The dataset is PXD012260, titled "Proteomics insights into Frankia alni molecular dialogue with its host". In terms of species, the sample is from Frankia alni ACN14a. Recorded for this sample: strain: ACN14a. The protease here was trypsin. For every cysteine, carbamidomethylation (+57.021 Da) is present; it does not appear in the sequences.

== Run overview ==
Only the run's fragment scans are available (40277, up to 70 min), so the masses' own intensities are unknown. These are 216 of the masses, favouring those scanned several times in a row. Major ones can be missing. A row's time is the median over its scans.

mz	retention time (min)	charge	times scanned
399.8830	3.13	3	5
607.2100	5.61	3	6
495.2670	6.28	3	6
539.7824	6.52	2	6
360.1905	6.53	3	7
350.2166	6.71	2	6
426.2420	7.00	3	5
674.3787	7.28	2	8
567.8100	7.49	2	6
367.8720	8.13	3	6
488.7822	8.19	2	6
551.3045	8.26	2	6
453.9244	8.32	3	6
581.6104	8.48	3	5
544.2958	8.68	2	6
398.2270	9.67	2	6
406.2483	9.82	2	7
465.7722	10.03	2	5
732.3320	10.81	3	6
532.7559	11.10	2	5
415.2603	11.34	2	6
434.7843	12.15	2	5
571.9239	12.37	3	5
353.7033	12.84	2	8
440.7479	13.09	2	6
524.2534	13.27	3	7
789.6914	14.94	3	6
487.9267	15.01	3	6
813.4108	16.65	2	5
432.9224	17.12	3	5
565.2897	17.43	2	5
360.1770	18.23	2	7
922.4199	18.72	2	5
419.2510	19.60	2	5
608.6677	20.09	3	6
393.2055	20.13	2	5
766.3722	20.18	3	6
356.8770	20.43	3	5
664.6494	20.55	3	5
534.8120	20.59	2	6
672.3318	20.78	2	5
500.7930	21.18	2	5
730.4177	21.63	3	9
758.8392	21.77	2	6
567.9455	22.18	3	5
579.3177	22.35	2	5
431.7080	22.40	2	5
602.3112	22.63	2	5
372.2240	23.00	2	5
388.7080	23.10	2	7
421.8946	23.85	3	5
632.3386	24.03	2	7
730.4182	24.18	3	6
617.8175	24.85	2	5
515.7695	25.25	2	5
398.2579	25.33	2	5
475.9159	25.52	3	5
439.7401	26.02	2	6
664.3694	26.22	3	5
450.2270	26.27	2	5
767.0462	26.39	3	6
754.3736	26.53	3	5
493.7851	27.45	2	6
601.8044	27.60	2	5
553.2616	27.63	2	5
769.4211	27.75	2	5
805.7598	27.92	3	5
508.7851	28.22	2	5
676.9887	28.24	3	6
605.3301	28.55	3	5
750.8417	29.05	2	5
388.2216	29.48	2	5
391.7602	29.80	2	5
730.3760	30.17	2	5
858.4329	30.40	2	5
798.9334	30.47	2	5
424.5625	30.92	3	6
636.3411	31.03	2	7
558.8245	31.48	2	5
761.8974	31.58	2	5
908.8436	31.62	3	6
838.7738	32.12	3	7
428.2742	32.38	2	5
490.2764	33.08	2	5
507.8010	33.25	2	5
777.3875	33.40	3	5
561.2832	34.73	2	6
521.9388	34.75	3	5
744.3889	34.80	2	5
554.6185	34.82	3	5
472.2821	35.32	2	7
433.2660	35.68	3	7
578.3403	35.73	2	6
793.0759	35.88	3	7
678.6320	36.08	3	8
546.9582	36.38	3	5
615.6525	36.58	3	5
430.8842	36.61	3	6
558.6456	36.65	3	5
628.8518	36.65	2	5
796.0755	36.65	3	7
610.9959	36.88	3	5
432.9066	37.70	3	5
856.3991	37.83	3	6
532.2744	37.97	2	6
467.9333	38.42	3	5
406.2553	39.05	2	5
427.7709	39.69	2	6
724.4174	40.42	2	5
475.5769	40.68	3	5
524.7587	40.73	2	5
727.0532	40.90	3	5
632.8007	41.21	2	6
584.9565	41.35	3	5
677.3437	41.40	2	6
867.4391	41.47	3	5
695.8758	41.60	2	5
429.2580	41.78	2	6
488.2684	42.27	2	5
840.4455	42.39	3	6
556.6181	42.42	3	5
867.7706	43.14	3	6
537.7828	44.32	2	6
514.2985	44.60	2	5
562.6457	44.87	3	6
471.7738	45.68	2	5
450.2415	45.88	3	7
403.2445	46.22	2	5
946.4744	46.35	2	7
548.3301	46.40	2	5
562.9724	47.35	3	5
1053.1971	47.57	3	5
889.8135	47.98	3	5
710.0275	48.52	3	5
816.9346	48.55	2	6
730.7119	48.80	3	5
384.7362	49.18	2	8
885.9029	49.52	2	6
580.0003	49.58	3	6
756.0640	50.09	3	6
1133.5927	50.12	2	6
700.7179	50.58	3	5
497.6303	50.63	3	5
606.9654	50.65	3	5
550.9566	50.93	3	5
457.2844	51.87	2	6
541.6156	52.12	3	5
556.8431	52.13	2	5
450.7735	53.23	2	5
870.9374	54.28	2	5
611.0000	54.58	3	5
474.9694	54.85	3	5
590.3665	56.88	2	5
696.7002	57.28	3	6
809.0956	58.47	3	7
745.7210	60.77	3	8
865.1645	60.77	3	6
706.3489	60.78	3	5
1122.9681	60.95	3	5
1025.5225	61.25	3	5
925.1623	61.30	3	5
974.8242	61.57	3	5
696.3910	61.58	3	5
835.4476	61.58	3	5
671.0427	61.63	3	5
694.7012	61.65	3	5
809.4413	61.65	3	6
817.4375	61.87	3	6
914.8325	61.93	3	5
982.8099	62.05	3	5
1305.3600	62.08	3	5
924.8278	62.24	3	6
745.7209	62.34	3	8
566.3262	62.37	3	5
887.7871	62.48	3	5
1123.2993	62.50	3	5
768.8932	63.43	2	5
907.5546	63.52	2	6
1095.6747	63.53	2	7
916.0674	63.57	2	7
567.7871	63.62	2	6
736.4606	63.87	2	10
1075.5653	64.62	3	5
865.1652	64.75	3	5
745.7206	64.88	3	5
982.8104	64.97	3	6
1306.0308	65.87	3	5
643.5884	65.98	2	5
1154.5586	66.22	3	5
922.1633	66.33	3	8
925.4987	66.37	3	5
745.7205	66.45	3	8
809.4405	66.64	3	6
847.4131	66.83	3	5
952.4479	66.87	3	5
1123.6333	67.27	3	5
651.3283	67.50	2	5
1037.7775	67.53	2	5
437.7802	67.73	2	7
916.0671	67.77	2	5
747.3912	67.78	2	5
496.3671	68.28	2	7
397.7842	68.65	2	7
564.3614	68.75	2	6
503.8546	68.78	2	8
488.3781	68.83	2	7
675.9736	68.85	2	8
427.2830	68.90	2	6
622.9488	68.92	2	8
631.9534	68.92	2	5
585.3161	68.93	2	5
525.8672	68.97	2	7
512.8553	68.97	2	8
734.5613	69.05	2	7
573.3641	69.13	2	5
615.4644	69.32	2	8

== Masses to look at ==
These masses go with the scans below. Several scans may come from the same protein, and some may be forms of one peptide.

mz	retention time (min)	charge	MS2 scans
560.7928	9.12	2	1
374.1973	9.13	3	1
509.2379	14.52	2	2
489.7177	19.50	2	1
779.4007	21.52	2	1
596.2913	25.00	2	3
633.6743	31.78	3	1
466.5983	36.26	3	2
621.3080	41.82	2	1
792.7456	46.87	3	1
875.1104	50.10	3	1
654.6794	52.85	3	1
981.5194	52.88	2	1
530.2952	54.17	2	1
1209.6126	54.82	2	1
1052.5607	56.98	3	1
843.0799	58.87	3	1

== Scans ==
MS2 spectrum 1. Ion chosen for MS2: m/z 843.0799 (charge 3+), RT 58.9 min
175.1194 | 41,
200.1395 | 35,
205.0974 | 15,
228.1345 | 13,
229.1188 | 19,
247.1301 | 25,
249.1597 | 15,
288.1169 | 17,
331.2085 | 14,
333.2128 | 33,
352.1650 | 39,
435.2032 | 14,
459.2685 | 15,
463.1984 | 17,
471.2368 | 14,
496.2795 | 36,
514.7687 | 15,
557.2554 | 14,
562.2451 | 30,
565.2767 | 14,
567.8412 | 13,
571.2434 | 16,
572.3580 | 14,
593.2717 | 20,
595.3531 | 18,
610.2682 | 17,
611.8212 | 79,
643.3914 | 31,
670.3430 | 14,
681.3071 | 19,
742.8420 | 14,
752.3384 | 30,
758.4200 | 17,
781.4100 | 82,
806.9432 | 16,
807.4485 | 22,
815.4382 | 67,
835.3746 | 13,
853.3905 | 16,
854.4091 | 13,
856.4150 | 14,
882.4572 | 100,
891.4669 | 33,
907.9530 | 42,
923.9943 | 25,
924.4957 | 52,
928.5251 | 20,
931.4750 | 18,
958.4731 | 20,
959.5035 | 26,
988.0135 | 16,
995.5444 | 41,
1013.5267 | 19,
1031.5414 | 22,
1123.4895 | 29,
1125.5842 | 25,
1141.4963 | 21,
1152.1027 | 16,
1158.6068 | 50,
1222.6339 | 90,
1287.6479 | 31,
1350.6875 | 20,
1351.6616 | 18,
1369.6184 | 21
Assignments: 333.2128: y3, 496.2795: y4, 595.3531: y5, 781.4100: y7, 882.4572: y8, 995.5444: y9, 1158.6068: y10, 1287.6479: y11, 463.1984: b4, 610.2682: b5, 681.3071: b6, 752.3384: b7, 853.3905: b8, 1141.4963: b11, 1369.6184: b13, 835.3746: b8-18, 1123.4895: b11-18, 435.2032: a4, 288.1169: int(TGE)
Suggested sequence: SPMFFAATSNSVEYLTGEVYSVK (confidence 90%)

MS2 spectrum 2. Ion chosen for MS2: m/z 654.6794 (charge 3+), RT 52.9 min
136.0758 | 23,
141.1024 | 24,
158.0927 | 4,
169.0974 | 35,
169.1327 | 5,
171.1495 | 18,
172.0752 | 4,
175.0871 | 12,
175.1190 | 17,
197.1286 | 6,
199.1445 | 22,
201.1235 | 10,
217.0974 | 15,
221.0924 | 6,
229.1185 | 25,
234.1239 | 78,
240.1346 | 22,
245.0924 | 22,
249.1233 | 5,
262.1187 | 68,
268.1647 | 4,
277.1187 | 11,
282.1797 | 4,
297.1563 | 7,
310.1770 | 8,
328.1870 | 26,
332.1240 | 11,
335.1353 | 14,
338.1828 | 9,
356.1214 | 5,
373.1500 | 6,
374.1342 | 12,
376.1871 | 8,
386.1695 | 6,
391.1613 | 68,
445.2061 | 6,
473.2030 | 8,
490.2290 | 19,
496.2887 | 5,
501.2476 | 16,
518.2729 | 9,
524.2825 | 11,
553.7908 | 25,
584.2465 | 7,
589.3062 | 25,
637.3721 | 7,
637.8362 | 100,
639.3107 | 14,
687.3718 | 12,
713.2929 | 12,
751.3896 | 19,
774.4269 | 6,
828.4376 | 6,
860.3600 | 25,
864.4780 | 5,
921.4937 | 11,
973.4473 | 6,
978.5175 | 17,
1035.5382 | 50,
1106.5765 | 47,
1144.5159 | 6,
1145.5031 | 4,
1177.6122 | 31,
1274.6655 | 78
Assignments: 175.1190: y1, 338.1828: y2, 501.2476: y3, 751.3896: y5, 864.4780: y6, 921.4937: y7, 978.5175: y8, 1035.5382: y9, 518.2729: y9^2, 1106.5765: y10, 553.7908: y10^2, 1177.6122: y11, 1274.6655: y12, 637.8362: y12^2, 687.3718: y13^2, 262.1187: b2, 391.1613: b3, 490.2290: b4, 158.0927: y1-17, 245.0924: b2-17, 373.1500: b3-18, 374.1342: b3-17, 473.2030: b4-17, 234.1239: a2, 141.1024: int(PA-28), 169.0974: int(PA), 169.1327: int(VP-28), 171.1495: int(VV-28), 197.1286: int(VP), 199.1445: int(VV), 201.1235: int(EV-28), 229.1185: int(EV), 240.1346: int(PAA), 249.1233: int(FE-28), 268.1647: int(VPA), 277.1187: int(FE), 297.1563: int(PAAG), 310.1770: int(EVV-18), 328.1870: int(EVV), 376.1871: int(FEV), 136.0758: imm. Y
Suggested sequence: NFEVVVPAAGGGLIHYYR (confidence 99%)
Likely also present: YGNLFEMYDR, 2+, precursor 654.29. Ions: 221.0924: b2, 335.1353: b3, 584.2465: y4, 713.2929: y5, 860.3600: y6, 973.4473: y7, 1144.5159: y9

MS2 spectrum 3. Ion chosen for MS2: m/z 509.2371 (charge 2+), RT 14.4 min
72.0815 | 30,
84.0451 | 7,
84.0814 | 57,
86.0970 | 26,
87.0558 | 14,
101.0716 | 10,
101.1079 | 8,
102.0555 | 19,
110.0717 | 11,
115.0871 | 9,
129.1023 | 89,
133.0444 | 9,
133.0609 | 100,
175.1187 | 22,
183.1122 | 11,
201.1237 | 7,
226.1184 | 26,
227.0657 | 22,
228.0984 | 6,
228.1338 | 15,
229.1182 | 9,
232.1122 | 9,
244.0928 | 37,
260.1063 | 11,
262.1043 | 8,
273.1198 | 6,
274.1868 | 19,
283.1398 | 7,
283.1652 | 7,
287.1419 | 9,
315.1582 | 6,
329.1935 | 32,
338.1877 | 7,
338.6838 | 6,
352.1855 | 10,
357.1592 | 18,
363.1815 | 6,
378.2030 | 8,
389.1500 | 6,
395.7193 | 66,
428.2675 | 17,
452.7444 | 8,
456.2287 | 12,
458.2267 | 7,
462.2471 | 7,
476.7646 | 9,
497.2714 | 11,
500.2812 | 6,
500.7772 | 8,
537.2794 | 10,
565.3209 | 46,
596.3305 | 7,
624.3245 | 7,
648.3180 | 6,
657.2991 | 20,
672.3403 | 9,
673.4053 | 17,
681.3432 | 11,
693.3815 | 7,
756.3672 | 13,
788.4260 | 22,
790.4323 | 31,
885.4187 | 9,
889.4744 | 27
Assignments: 133.0609: y1, 262.1043: y2, 497.2714: b5, 657.2991: b6, 756.3672: b7, 885.4187: b8, 244.0928: y2-18, 283.1398: b3-18, 357.1592: int(PVC), 389.1500: int(CVE), 456.2287: int(PVCV), 72.0815: imm. V, 84.0451: imm. E-18, 84.0814: imm. K-17, 87.0558: imm. N, 101.1079: imm. K, 102.0555: imm. E, 133.0444: imm. C(cam)
Suggested sequence: GDKPVCVEN (confidence 99%)

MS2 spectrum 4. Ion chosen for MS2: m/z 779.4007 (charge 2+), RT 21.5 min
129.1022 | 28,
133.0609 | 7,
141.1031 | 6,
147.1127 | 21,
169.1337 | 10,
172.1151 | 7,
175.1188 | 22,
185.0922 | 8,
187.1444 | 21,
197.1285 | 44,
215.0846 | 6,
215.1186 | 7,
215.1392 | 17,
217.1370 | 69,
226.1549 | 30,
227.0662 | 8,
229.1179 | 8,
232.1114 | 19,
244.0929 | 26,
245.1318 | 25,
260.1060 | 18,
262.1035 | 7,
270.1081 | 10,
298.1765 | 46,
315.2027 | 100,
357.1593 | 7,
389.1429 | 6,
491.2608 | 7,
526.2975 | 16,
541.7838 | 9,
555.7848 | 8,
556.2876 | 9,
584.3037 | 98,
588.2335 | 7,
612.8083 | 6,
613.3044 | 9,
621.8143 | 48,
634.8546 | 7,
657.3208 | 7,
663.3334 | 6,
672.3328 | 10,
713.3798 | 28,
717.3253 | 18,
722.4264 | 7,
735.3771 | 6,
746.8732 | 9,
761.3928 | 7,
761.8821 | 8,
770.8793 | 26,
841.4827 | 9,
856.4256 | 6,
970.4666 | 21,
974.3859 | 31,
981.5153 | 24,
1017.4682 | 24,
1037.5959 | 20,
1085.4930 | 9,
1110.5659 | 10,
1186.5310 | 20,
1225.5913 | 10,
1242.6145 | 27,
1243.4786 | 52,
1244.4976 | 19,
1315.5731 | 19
Against scan 3, this peptide measures about 540.33 Da heavier. The peaks in common include that scan's y1 and y2. Moved by the same mass: that scan's b5 to 1037.5959 (b10 here).
Assignments: 133.0609: y1, 262.1035: y2, 717.3253: y6, 1017.4682: y9, 1242.6145: y11, 621.8143: y11^2, 672.3328: y12^2, 215.1392: b2, 713.3798: b7, 841.4827: b8, 1037.5959: b10, 244.0929: y2-18, 1225.5913: y11-17, 612.8083: y11-18^2, 613.3044: y11-17^2, 663.3334: y12-18^2, 197.1285: b2-18, 298.1765: b3-18, 187.1444: a2, 357.1593: int(PVC), 526.2975: int(PKGDK)
Suggested sequence: LTTPKGDKPVCVEN (confidence 99%)
Likely also present: MIETDNGSQPGDPAK, 2+, precursor 780.35. Ions: 147.1127: y1, 245.1318: b2, 315.2027: y3, 584.3037: y6, 1085.4930: y11, 1186.5310: y12, 1315.5731: y13

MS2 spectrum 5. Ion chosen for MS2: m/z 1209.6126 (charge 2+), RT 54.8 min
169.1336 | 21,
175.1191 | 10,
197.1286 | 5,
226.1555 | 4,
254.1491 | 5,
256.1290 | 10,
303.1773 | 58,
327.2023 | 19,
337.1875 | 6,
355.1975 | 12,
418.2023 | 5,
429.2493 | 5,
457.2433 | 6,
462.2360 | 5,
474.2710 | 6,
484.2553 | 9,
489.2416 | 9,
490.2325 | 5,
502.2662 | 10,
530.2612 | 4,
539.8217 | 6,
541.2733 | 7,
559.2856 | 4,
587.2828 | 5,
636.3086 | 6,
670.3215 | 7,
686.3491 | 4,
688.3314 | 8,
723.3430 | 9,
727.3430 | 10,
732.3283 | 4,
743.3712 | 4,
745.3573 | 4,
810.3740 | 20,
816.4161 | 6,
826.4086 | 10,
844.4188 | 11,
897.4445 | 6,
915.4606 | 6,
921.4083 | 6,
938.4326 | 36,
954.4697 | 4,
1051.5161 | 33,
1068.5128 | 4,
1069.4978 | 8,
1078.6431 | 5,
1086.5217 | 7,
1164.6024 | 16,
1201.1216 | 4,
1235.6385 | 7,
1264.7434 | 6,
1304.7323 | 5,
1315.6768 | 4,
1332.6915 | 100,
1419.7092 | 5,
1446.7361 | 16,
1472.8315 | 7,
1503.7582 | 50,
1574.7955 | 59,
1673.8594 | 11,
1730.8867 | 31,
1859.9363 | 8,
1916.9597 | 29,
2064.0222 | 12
Assignments: 175.1191: y1, 303.1773: y3, 418.2023: y4, 489.2416: y5, 636.3086: y6, 723.3430: y7, 810.3740: y8, 938.4326: y9, 1051.5161: y10, 1164.6024: y11, 1235.6385: y12, 1332.6915: y13, 1446.7361: y14, 1503.7582: y15, 1574.7955: y16, 1673.8594: y17, 1730.8867: y18, 1859.9363: y19, 1916.9597: y20, 2064.0222: y21, 256.1290: b3, 355.1975: b4, 502.2662: b5, 559.2856: b6, 688.3314: b7, 745.3573: b8, 844.4188: b9, 915.4606: b10, 1086.5217: b12, 921.4083: y9-17, 1315.6768: y13-17, 743.3712: y15-18^2, 337.1875: b4-18, 484.2553: b5-18, 541.2733: b6-18, 670.3215: b7-18, 727.3430: b8-18, 826.4086: b9-18, 897.4445: b10-18, 954.4697: b11-18, 1068.5128: b12-18, 1069.4978: b12-17, 327.2023: a4, 474.2710: a5, 169.1336: int(PV-28), 197.1286: int(PV), 254.1491: int(GPV), 530.2612: int(PVFGE), 587.2828: int(PVFGEG)
Suggested sequence: TGPVFGEGVAGNPALIQSSFADGAR (confidence 90%)

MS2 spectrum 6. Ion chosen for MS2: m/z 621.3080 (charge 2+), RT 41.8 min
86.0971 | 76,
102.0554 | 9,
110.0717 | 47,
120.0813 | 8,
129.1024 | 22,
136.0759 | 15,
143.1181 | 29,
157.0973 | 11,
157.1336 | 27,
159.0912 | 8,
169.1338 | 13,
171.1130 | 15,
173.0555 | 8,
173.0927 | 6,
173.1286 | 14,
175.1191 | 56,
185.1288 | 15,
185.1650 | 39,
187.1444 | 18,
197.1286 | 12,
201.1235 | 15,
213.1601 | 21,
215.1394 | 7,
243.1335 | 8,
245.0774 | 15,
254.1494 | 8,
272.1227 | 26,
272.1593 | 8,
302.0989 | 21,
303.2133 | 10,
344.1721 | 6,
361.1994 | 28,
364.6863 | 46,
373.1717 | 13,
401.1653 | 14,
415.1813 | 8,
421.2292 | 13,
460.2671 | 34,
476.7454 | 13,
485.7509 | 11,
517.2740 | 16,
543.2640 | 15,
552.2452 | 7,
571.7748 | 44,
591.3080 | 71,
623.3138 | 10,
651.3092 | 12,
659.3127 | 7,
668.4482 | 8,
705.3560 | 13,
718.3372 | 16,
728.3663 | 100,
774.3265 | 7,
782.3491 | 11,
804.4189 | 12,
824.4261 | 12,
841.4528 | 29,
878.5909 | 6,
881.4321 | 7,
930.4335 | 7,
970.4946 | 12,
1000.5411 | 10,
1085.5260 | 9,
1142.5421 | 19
Assignments: 175.1191: y1, 361.1994: y2, 460.2671: y3, 591.3080: y4, 728.3663: y5, 364.6863: y5^2, 841.4528: y6, 421.2292: y6^2, 970.4946: y7, 485.7509: y7^2, 1085.5260: y8, 543.2640: y8^2, 1142.5421: y9, 571.7748: y9^2, 157.0973: b2, 272.1227: b3, 401.1653: b4, 651.3092: b6, 782.3491: b7, 344.1721: y2-17, 824.4261: y6-17, 476.7454: y7-18^2, 129.1024: a2, 373.1717: a4, 623.3138: a6, 173.0555: int(GD), 215.1394: int(EL-28), 243.1335: int(EL), 245.0774: int(DE), 302.0989: int(GDE), 415.1813: int(GDEL), 86.0971: imm. L/I, 102.0554: imm. E, 110.0717: imm. H, 159.0912: imm. W
Suggested sequence: VGDELHMVWR (confidence 99%)

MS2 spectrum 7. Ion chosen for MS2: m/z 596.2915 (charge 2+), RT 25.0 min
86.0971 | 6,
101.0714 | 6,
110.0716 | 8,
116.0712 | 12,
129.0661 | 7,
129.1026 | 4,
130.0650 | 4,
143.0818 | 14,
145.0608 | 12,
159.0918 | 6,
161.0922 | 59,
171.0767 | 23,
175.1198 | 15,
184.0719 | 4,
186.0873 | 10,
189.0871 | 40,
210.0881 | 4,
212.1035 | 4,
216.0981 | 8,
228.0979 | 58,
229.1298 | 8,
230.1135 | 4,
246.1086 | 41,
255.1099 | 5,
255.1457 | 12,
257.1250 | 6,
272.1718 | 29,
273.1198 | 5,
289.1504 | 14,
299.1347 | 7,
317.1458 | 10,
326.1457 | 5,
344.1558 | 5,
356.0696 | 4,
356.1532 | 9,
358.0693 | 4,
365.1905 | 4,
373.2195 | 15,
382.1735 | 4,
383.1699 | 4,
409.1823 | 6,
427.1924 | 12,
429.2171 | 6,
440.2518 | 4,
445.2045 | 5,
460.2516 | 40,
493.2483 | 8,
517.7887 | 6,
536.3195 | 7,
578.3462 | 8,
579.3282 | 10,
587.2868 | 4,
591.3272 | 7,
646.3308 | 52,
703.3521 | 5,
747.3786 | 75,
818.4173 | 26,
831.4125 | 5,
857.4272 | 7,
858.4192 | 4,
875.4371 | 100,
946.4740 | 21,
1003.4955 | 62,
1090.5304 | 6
Assignments: 175.1198: y1, 272.1718: y2, 373.2195: y3, 460.2516: y4, 646.3308: y5, 747.3786: y6, 818.4173: y7, 875.4371: y8, 946.4740: y9, 1003.4955: y10, 1090.5304: y11, 189.0871: b2, 246.1086: b3, 317.1458: b4, 445.2045: b6, 255.1457: y2-17, 365.1905: y6-18^2, 857.4272: y8-18, 429.2171: y8-18^2, 493.2483: y10-18^2, 171.0767: b2-18, 228.0979: b3-18, 299.1347: b4-18, 356.1532: b5-18, 427.1924: b6-18, 161.0922: a2, 289.1504: a4, 587.2868: precursor-18^2, 101.0714: int(GA-28), 129.0661: int(GA), 145.0608: int(SG), 186.0873: int(GAG), 212.1035: int(GAT-18), 216.0981: int(SGA), 230.1135: int(GAT), 257.1250: int(GAGA), 273.1198: int(SGAG), 159.0918: imm. W
Suggested sequence: TSGAGATWSTPR (confidence 99%)

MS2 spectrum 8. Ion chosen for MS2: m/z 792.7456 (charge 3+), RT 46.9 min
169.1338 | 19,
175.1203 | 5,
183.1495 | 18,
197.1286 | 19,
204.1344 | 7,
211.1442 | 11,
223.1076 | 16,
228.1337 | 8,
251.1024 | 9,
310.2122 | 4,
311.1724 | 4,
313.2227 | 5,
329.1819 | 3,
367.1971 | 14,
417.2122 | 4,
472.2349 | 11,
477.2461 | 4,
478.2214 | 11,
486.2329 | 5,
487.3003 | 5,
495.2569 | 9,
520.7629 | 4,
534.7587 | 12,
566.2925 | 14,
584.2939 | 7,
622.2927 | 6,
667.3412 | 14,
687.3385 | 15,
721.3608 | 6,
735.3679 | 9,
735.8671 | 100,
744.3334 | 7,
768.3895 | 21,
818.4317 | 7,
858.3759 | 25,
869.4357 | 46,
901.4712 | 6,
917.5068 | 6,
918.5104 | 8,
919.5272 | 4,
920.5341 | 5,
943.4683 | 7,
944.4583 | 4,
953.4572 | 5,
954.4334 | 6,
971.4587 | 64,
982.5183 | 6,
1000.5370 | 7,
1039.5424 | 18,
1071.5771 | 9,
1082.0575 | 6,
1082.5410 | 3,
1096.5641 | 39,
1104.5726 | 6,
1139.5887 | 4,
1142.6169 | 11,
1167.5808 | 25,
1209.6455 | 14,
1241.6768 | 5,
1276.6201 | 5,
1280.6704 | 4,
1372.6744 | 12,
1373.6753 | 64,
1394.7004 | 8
Assignments: 204.1344: y2, 367.1971: y3, 495.2569: y4, 566.2925: y5, 667.3412: y6, 768.3895: y7, 869.4357: y8, 982.5183: y9, 1039.5424: y10, 1096.5641: y11, 1209.6455: y12, 251.1024: b2, 744.3334: b6, 858.3759: b7, 971.4587: b8, 486.2329: b8^2, 534.7587: b9^2, 1167.5808: b10, 584.2939: b10^2, 1280.6704: b11, 1394.7004: b13, 477.2461: y4-18, 954.4334: b8-17, 223.1076: a2, 943.4683: a8, 1139.5887: a10, 169.1338: int(PV-28), 183.1495: int(IP-28), 197.1286: int(PV), 211.1442: int(IP), 228.1337: int(NI), 310.2122: int(IPV), 329.1819: int(GGIT)
Suggested sequence: SYVEQHNIPVIGGITTTAQYGK (confidence 99%)
Likely also present: KTIVAAVDAIDAGIAR, 2+, precursor 792.46. Ions: 175.1203: y1, 487.3003: y5, 901.4712: y9, 1000.5370: y10, 1071.5771: y11, 1142.6169: y12

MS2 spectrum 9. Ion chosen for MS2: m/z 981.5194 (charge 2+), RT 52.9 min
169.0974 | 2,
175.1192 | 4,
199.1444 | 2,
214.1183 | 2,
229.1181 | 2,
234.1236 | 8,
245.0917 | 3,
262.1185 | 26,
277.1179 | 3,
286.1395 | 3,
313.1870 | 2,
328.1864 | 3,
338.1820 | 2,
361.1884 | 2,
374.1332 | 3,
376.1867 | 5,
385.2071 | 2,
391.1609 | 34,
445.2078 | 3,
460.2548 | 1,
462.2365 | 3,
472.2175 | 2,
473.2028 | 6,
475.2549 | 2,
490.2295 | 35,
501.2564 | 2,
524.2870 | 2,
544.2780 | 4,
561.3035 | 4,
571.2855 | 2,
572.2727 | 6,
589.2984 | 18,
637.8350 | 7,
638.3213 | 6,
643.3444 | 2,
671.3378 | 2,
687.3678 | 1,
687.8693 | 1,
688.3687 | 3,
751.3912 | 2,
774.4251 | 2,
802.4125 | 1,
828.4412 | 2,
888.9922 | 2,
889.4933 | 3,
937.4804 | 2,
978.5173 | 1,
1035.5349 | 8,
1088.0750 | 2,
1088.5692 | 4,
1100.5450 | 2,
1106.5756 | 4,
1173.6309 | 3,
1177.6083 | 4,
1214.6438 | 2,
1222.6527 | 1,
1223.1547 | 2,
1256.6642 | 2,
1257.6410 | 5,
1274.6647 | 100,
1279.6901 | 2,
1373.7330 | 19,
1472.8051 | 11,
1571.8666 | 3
Same neutral mass as scan 2, in a different charge state and at about the same time. The peaks in common include that scan's y5, y8, y9, y10, y11, y12, y12^2 and y13^2.
Assignments: 175.1192: y1, 338.1820: y2, 751.3912: y5, 978.5173: y8, 1035.5349: y9, 1106.5756: y10, 1177.6083: y11, 1274.6647: y12, 637.8350: y12^2, 1373.7330: y13, 687.3678: y13^2, 1472.8051: y14, 1571.8666: y15, 262.1185: b2, 391.1609: b3, 490.2295: b4, 589.2984: b5, 688.3687: b6, 1257.6410: y12-17, 245.0917: b2-17, 374.1332: b3-17, 472.2175: b4-18, 473.2028: b4-17, 571.2855: b5-18, 572.2727: b5-17, 671.3378: b6-17, 234.1236: a2, 462.2365: a4, 561.3035: a5, 169.0974: int(PA), 199.1444: int(VV), 229.1181: int(EV), 277.1179: int(FE), 328.1864: int(EVV), 376.1867: int(FEV), 475.2549: int(FEVV), 687.8693: y13^2 iso1
Suggested sequence: NFEVVVPAAGGGLIHYYR (confidence 99%)

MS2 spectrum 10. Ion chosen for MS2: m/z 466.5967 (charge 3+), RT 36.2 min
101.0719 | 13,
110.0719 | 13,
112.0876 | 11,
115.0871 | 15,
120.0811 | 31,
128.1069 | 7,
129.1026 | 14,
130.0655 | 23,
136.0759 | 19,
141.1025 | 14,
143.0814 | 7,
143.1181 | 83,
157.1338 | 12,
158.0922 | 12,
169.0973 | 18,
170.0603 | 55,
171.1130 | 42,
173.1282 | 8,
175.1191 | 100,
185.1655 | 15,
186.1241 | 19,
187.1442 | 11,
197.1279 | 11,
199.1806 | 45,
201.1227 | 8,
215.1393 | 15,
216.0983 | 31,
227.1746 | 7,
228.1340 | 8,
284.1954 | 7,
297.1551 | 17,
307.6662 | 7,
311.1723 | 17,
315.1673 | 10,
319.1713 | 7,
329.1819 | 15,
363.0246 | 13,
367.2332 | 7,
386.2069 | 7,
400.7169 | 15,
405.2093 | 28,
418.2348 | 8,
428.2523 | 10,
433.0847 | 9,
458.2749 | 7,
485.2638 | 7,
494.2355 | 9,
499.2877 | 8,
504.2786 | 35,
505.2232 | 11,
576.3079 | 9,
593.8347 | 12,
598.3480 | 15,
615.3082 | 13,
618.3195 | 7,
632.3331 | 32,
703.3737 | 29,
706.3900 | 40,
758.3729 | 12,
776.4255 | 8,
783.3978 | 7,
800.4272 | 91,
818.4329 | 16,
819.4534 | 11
Assignments: 175.1191: y1, 405.2093: y3, 504.2786: y4, 632.3331: y5, 703.3737: y6, 800.4272: y7, 400.7169: y7^2, 171.1130: b2, 284.1954: b3, 499.2877: b5, 158.0922: y1-17, 615.3082: y5-17, 307.6662: y5-18^2, 783.3978: y7-17, 367.2332: b4-18, 143.1181: a2, 141.1025: int(PA-28), 169.0973: int(PA), 173.1282: int(VT-28), 187.1442: int(IT-28), 197.1279: int(VP), 201.1227: int(VT), 215.1393: int(IT), 216.0983: int(TN), 228.1340: int(QV), 297.1551: int(PAQ), 311.1723: int(NVP), 315.1673: int(TNV), 329.1819: int(ITN), 428.2523: int(VITN), 101.0719: imm. Q, 112.0876: imm. R-17
Suggested sequence: AVITNVPAQVTER (confidence 99%)

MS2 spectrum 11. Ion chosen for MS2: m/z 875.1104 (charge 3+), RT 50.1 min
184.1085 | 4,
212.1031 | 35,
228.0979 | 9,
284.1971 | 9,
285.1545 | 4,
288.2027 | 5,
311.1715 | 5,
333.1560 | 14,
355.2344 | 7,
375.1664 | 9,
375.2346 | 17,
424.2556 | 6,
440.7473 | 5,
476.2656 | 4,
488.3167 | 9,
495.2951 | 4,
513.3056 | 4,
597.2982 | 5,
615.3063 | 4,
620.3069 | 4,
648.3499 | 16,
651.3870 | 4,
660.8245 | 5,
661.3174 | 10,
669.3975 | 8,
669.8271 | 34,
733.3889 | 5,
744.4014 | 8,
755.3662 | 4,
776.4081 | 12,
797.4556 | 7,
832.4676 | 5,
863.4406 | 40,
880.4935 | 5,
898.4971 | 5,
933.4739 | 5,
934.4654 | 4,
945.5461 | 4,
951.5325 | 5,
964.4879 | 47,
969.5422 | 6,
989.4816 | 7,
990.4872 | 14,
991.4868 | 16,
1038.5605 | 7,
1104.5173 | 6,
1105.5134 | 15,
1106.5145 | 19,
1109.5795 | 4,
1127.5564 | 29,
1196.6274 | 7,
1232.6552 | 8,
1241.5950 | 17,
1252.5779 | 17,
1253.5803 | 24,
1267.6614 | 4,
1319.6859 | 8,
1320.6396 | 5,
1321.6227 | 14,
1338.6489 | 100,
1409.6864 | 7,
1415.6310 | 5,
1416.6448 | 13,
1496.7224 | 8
Assignments: 288.2027: y2, 375.2346: y3, 488.3167: y4, 648.3499: y5, 776.4081: y6, 863.4406: y7, 964.4879: y8, 1127.5564: y9, 1241.5950: y10, 1338.6489: y11, 669.8271: y11^2, 1409.6864: y12, 1496.7224: y13, 284.1971: b3, 355.2344: b4, 513.3056: b6, 669.3975: b8, 797.4556: b9, 898.4971: b10, 969.5422: b11, 1320.6396: y11-18, 1321.6227: y11-17, 660.8245: y11-18^2, 661.3174: y11-17^2, 424.2556: b5-18, 495.2951: b6-18, 651.3870: b8-18, 880.4935: b10-18, 951.5325: b11-18, 1038.5605: b12-18, 1196.6274: b14-18, 1267.6614: b15-18, 184.1085: int(PN-28), 212.1031: int(PN), 375.1664: int(PNY)
Suggested sequence: LGIASAGVQTASASAPNYTSQCLSLR (confidence 99%)
Likely also present: VANM(+15.99)SGTELVIDGGMLK, 2+, precursor 875.94. Ions: 285.1545: b3, 620.3069: y6, 733.3889: y7, 945.5461: y9, 1232.6552: y12, 1319.6859: y13

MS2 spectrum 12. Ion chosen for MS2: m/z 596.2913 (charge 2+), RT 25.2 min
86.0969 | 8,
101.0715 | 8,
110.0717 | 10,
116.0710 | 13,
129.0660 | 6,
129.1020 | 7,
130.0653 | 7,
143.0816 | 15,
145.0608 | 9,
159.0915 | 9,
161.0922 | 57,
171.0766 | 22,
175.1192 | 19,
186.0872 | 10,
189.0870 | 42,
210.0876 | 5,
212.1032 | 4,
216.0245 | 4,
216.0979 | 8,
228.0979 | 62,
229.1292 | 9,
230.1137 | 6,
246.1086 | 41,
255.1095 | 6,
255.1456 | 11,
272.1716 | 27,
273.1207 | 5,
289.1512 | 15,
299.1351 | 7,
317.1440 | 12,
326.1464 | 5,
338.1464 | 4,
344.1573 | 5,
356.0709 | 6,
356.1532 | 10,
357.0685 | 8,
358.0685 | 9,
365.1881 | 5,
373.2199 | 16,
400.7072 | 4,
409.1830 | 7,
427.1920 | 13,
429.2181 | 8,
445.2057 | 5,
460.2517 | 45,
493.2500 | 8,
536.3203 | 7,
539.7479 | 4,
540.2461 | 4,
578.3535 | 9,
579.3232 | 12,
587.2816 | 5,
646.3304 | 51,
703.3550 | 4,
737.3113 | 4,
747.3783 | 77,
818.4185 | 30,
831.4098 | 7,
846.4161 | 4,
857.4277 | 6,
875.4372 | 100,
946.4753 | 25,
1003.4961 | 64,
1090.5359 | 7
The same precursor as scan 7 and at about the same time. Shared peaks include that scan's y4, y5, y6, y7, y8, y9, y10 and y11.
Assignments: 175.1192: y1, 272.1716: y2, 373.2199: y3, 460.2517: y4, 646.3304: y5, 747.3783: y6, 818.4185: y7, 875.4372: y8, 946.4753: y9, 1003.4961: y10, 1090.5359: y11, 189.0870: b2, 246.1086: b3, 317.1440: b4, 445.2057: b6, 255.1456: y2-17, 365.1881: y6-18^2, 400.7072: y7-18^2, 857.4277: y8-18, 429.2181: y8-18^2, 493.2500: y10-18^2, 171.0766: b2-18, 228.0979: b3-18, 299.1351: b4-18, 356.1532: b5-18, 427.1920: b6-18, 161.0922: a2, 289.1512: a4, 587.2816: precursor-18^2, 101.0715: int(GA-28), 129.0660: int(GA), 145.0608: int(SG), 186.0872: int(GAG), 212.1032: int(GAT-18), 216.0979: int(SGA), 230.1137: int(GAT), 273.1207: int(SGAG), 159.0915: imm. W
Suggested sequence: TSGAGATWSTPR (confidence 99%)

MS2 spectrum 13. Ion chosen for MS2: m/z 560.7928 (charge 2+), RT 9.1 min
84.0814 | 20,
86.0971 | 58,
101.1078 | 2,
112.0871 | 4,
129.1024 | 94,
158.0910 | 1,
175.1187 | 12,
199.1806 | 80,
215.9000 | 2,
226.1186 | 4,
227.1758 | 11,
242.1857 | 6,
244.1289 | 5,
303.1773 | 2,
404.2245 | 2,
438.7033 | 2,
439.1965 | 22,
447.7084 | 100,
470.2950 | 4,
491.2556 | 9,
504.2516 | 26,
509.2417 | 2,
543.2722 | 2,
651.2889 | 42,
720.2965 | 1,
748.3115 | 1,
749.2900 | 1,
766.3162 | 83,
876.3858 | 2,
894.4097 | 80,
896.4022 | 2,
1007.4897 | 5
Assignments: 175.1187: y1, 303.1773: y2, 404.2245: y3, 491.2556: y4, 651.2889: y5, 766.3162: y6, 894.4097: y7, 447.7084: y7^2, 1007.4897: y8, 504.2516: y8^2, 227.1758: b2, 470.2950: b4, 158.0910: y1-17, 748.3115: y6-18, 749.2900: y6-17, 438.7033: y7-18^2, 439.1965: y7-17^2, 199.1806: a2, 242.1857: int(IK), 244.1289: int(KD), 84.0814: imm. K-17, 86.0971: imm. L/I, 101.1078: imm. K, 112.0871: imm. R-17
Suggested sequence: LIKDCSTQR (confidence 99%)

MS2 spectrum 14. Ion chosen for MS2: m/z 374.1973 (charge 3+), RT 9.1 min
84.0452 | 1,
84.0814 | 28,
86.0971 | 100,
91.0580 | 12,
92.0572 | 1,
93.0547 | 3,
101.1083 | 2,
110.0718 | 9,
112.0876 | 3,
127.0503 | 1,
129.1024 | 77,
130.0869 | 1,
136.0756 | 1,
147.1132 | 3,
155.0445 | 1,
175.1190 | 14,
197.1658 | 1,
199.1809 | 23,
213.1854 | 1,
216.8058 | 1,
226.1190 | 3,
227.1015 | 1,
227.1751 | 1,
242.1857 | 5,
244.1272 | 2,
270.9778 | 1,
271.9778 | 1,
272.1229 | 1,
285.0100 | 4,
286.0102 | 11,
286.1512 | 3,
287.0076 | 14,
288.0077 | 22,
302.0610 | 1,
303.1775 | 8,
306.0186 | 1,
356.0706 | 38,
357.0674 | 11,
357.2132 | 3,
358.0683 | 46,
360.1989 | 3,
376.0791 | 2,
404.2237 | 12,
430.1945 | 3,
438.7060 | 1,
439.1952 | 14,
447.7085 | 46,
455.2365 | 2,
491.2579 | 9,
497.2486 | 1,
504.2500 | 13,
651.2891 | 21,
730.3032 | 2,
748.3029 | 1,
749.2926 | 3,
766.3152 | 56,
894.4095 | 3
Same neutral mass as scan 13, in a different charge state and at about the same time. The peaks in common include scan 13's y2, y3, y4, y5, y6, y7, y7^2 and y8^2.
Assignments: 175.1190: y1, 303.1775: y2, 404.2237: y3, 491.2579: y4, 651.2891: y5, 766.3152: y6, 894.4095: y7, 447.7085: y7^2, 504.2500: y8^2, 227.1751: b2, 286.1512: y2-17, 748.3029: y6-18, 749.2926: y6-17, 438.7060: y7-18^2, 439.1952: y7-17^2, 199.1809: a2, 242.1857: int(IK), 244.1272: int(KD), 357.2132: int(IKD), 84.0452: imm. Q-17, 84.0814: imm. K-17, 86.0971: imm. L/I, 101.1083: imm. K, 112.0876: imm. R-17
Suggested sequence: LIKDCSTQR (confidence 99%)

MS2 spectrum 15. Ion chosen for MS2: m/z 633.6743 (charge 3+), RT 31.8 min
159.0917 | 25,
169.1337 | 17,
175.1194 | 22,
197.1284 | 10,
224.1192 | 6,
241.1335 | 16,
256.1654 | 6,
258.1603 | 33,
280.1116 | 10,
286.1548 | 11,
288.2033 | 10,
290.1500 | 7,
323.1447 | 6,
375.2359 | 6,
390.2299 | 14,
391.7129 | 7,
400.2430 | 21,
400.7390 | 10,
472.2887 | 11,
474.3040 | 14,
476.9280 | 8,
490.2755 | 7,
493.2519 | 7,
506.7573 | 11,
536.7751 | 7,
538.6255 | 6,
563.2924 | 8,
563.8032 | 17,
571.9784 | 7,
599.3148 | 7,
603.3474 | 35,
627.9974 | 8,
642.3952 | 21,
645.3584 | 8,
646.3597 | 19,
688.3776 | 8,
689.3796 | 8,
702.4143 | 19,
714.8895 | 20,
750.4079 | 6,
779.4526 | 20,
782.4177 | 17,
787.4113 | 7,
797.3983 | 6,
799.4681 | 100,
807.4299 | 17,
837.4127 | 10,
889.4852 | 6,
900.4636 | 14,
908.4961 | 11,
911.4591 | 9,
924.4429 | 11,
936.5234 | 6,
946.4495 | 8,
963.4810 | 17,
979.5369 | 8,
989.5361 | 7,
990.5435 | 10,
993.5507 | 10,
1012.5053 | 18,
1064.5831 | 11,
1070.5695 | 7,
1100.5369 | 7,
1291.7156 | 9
Assignments: 175.1194: y1, 375.2359: y3, 474.3040: y4, 603.3474: y5, 702.4143: y6, 799.4681: y7, 936.5234: y8, 993.5507: y9, 1064.5831: y10, 1291.7156: y13, 646.3597: y13^2, 714.8895: y14^2, 750.4079: y15^2, 807.4299: y16^2, 538.6255: y16^3, 286.1548: b2, 963.4810: b10, 1100.5369: b11, 946.4495: b10-17, 258.1603: a2, 627.9974: precursor-17^3, 169.1337: int(PV-28), 197.1284: int(PV), 323.1447: int(NAH), 159.0917: imm. W
Suggested sequence: WVNAHGGIAGHPVEVISR (confidence 99%)

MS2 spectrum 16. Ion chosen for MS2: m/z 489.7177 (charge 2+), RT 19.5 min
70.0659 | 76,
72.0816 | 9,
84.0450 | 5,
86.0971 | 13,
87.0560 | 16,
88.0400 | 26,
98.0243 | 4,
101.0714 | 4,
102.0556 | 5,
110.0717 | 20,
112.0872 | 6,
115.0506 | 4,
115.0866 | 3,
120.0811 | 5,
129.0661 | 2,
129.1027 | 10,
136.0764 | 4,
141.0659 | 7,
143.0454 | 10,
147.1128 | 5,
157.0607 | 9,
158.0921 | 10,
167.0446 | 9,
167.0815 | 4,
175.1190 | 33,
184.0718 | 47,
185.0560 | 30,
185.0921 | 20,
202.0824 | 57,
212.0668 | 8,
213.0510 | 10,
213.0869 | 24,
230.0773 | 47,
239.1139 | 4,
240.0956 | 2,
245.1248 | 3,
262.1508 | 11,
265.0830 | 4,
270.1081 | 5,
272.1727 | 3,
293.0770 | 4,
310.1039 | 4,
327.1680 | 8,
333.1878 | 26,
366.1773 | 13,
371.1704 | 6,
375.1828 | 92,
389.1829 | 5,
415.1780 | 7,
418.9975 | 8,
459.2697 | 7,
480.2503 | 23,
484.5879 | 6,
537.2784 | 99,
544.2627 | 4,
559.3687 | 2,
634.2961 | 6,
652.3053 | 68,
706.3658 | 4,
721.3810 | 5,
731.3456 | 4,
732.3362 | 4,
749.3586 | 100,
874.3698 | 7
Assignments: 175.1190: y1, 262.1508: y2, 333.1878: y3, 537.2784: y5, 652.3053: y6, 749.3586: y7, 375.1828: y7^2, 230.0773: b2, 158.0921: y1-17, 245.1248: y2-17, 634.2961: y6-18, 731.3456: y7-18, 732.3362: y7-17, 366.1773: y7-18^2, 212.0668: b2-18, 213.0510: b2-17, 310.1039: b3-17, 87.0560: a1, 202.0824: a2, 185.0921: int(DP-28), 213.0869: int(DP), 270.1081: int(PDG), 70.0659: imm. P, 88.0400: imm. D, 112.0872: imm. R-17, 120.0811: imm. F
Suggested sequence: NDPDGFASR (confidence 99%)

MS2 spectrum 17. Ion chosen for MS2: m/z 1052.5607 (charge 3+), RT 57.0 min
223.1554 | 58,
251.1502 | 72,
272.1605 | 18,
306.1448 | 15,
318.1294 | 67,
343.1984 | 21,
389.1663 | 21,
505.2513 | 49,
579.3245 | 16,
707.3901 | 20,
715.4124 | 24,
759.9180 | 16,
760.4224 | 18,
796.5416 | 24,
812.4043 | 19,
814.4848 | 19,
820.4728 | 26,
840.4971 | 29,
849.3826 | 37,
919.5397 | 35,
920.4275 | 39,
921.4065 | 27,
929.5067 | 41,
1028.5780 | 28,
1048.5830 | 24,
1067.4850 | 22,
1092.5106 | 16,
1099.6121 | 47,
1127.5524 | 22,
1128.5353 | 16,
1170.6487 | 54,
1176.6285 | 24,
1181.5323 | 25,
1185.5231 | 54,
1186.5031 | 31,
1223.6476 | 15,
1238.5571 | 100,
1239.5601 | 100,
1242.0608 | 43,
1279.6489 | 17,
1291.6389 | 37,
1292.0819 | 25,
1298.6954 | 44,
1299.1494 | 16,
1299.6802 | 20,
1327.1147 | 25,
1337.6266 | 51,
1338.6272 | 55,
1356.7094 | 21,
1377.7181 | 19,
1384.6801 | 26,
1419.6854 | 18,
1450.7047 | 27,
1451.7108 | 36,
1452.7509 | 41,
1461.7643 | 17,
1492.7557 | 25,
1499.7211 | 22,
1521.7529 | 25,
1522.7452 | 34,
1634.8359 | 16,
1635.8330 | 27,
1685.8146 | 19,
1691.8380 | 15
Assignments: 505.2513: y4, 849.3826: y8, 920.4275: y9, 1067.4850: y10, 1181.5323: y11, 1238.5571: y12, 1337.6266: y13, 1450.7047: y14, 1521.7529: y15, 1634.8359: y16, 1223.6476: y23^2, 272.1605: b3, 343.1984: b4, 579.3245: b6, 707.3901: b7, 820.4728: b8, 919.5397: b9, 1048.5830: b10, 1176.6285: b11, 759.9180: b14^2, 760.4224: b14^2 iso1, 1239.5601: y12 iso1, 1338.6272: y13 iso1, 1451.7108: y14 iso1, 1522.7452: y15 iso1, 1635.8330: y16 iso1
Suggested sequence: SIAAVHQLVEQDKVLALVGNFAGATDGSWR isolated at M+3 (confidence 99%)

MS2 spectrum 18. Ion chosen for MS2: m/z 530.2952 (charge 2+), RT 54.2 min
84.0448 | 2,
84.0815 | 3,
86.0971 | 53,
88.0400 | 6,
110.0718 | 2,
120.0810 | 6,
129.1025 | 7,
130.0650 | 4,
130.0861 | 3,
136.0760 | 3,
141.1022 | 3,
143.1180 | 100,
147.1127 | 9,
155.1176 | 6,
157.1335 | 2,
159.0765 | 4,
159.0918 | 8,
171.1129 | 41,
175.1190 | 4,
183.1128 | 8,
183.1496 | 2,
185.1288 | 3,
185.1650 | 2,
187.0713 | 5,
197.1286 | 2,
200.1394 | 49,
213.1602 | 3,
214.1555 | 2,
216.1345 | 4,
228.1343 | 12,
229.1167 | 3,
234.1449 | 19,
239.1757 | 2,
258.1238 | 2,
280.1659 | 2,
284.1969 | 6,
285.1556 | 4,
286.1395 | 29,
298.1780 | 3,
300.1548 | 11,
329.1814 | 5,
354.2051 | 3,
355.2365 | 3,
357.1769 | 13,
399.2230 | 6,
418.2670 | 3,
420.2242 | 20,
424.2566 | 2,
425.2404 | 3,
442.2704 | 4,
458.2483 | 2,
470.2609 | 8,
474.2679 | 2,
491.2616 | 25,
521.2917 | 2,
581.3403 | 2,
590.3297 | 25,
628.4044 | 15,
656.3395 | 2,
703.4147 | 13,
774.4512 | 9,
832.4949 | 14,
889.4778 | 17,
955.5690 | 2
Assignments: 147.1127: y1, 234.1449: y2, 420.2242: y3, 491.2616: y4, 590.3297: y5, 703.4147: y6, 774.4512: y7, 889.4778: y8, 171.1129: b2, 286.1395: b3, 357.1769: b4, 470.2609: b5, 129.1025: y1-18, 130.0861: y1-17, 216.1345: y2-18, 143.1180: a2, 329.1814: a4, 521.2917: precursor-18^2, 157.1335: int(AL-28), 159.0765: int(DA-28), 185.1288: int(AL), 185.1650: int(LV-28), 187.0713: int(DA), 213.1602: int(LV), 229.1167: int(LD), 258.1238: int(AW), 284.1969: int(ALV), 300.1548: int(LDA), 355.2365: int(ALVA), 399.2230: int(DALV), 84.0815: imm. K-17, 86.0971: imm. L/I, 88.0400: imm. D, 159.0918: imm. W
Suggested sequence: GLDALVAWSK (confidence 99%)
Likely also present: NIGFPLSLAK, 2+, precursor 530.31. Ions: 228.1343: b2, 285.1556: b3, 418.2670: y4, 628.4044: y6, 832.4949: y8

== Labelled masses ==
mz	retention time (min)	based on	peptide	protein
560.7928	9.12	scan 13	LIKDCSTQR	Branched-chain amino acid transport system substrate-binding protein (Q0RKC3)
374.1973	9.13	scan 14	LIKDCSTQR	Branched-chain amino acid transport system substrate-binding protein (Q0RKC3)
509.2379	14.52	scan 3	GDKPVCVEN	Branched-chain amino acid transport system substrate-binding protein (Q0RKC3)
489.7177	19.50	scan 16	NDPDGFASR	Branched-chain amino acid transport system substrate-binding protein (Q0RKC3)
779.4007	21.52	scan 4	LTTPKGDKPVCVEN	Branched-chain amino acid transport system substrate-binding protein (Q0RKC3)
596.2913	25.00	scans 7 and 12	TSGAGATWSTPR	PLL-like beta propeller domain-containing protein (Q0RNM0)
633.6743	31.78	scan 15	WVNAHGGIAGHPVEVISR	Branched-chain amino acid transport system substrate-binding protein (Q0RKC3)
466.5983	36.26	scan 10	AVITNVPAQVTER	Branched-chain amino acid transport system substrate-binding protein (Q0RKC3)
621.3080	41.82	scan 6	VGDELHMVWR	PLL-like beta propeller domain-containing protein (Q0RNM0)
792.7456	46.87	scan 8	SYVEQHNIPVIGGITTTAQYGK	Branched-chain amino acid transport system substrate-binding protein (Q0RKC3)
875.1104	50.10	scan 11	LGIASAGVQTASASAPNYTSQCLSLR	Branched-chain amino acid transport system substrate-binding protein (Q0RKC3)
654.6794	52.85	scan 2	NFEVVVPAAGGGLIHYYR	PLL-like beta propeller domain-containing protein (Q0RNM0)
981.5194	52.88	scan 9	NFEVVVPAAGGGLIHYYR	PLL-like beta propeller domain-containing protein (Q0RNM0)
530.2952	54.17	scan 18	GLDALVAWSK	Branched-chain amino acid transport system substrate-binding protein (Q0RKC3)
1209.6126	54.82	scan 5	TGPVFGEGVAGNPALIQSSFADGAR	PLL-like beta propeller domain-containing protein (Q0RNM0)
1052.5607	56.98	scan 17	SIAAVHQLVEQDKVLALVGNFAGATDGSWR isolated at M+3	Branched-chain amino acid transport system substrate-binding protein (Q0RKC3)
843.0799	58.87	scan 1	SPMFFAATSNSVEYLTGEVYSVK	Branched-chain amino acid transport system substrate-binding protein (Q0RKC3)

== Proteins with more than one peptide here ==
- Scans 1, 3, 4, 8, 10, 11, 13, 14, 15, 16, 17 and 18: 11 peptides of Branched-chain amino acid transport system substrate-binding protein (FRAAL3391, Q0RKC3). These scans cover residues 71-98, 107-181, 213-238, 244-265, 318-326 and 393-406 of its 406 residues.
- Scans 2, 5, 6, 7, 9 and 12: 4 peptides of PLL-like beta propeller domain-containing protein (FRAAL2217, Q0RNM0). These scans cover residues 633-675 and 717-738 of its 741 residues.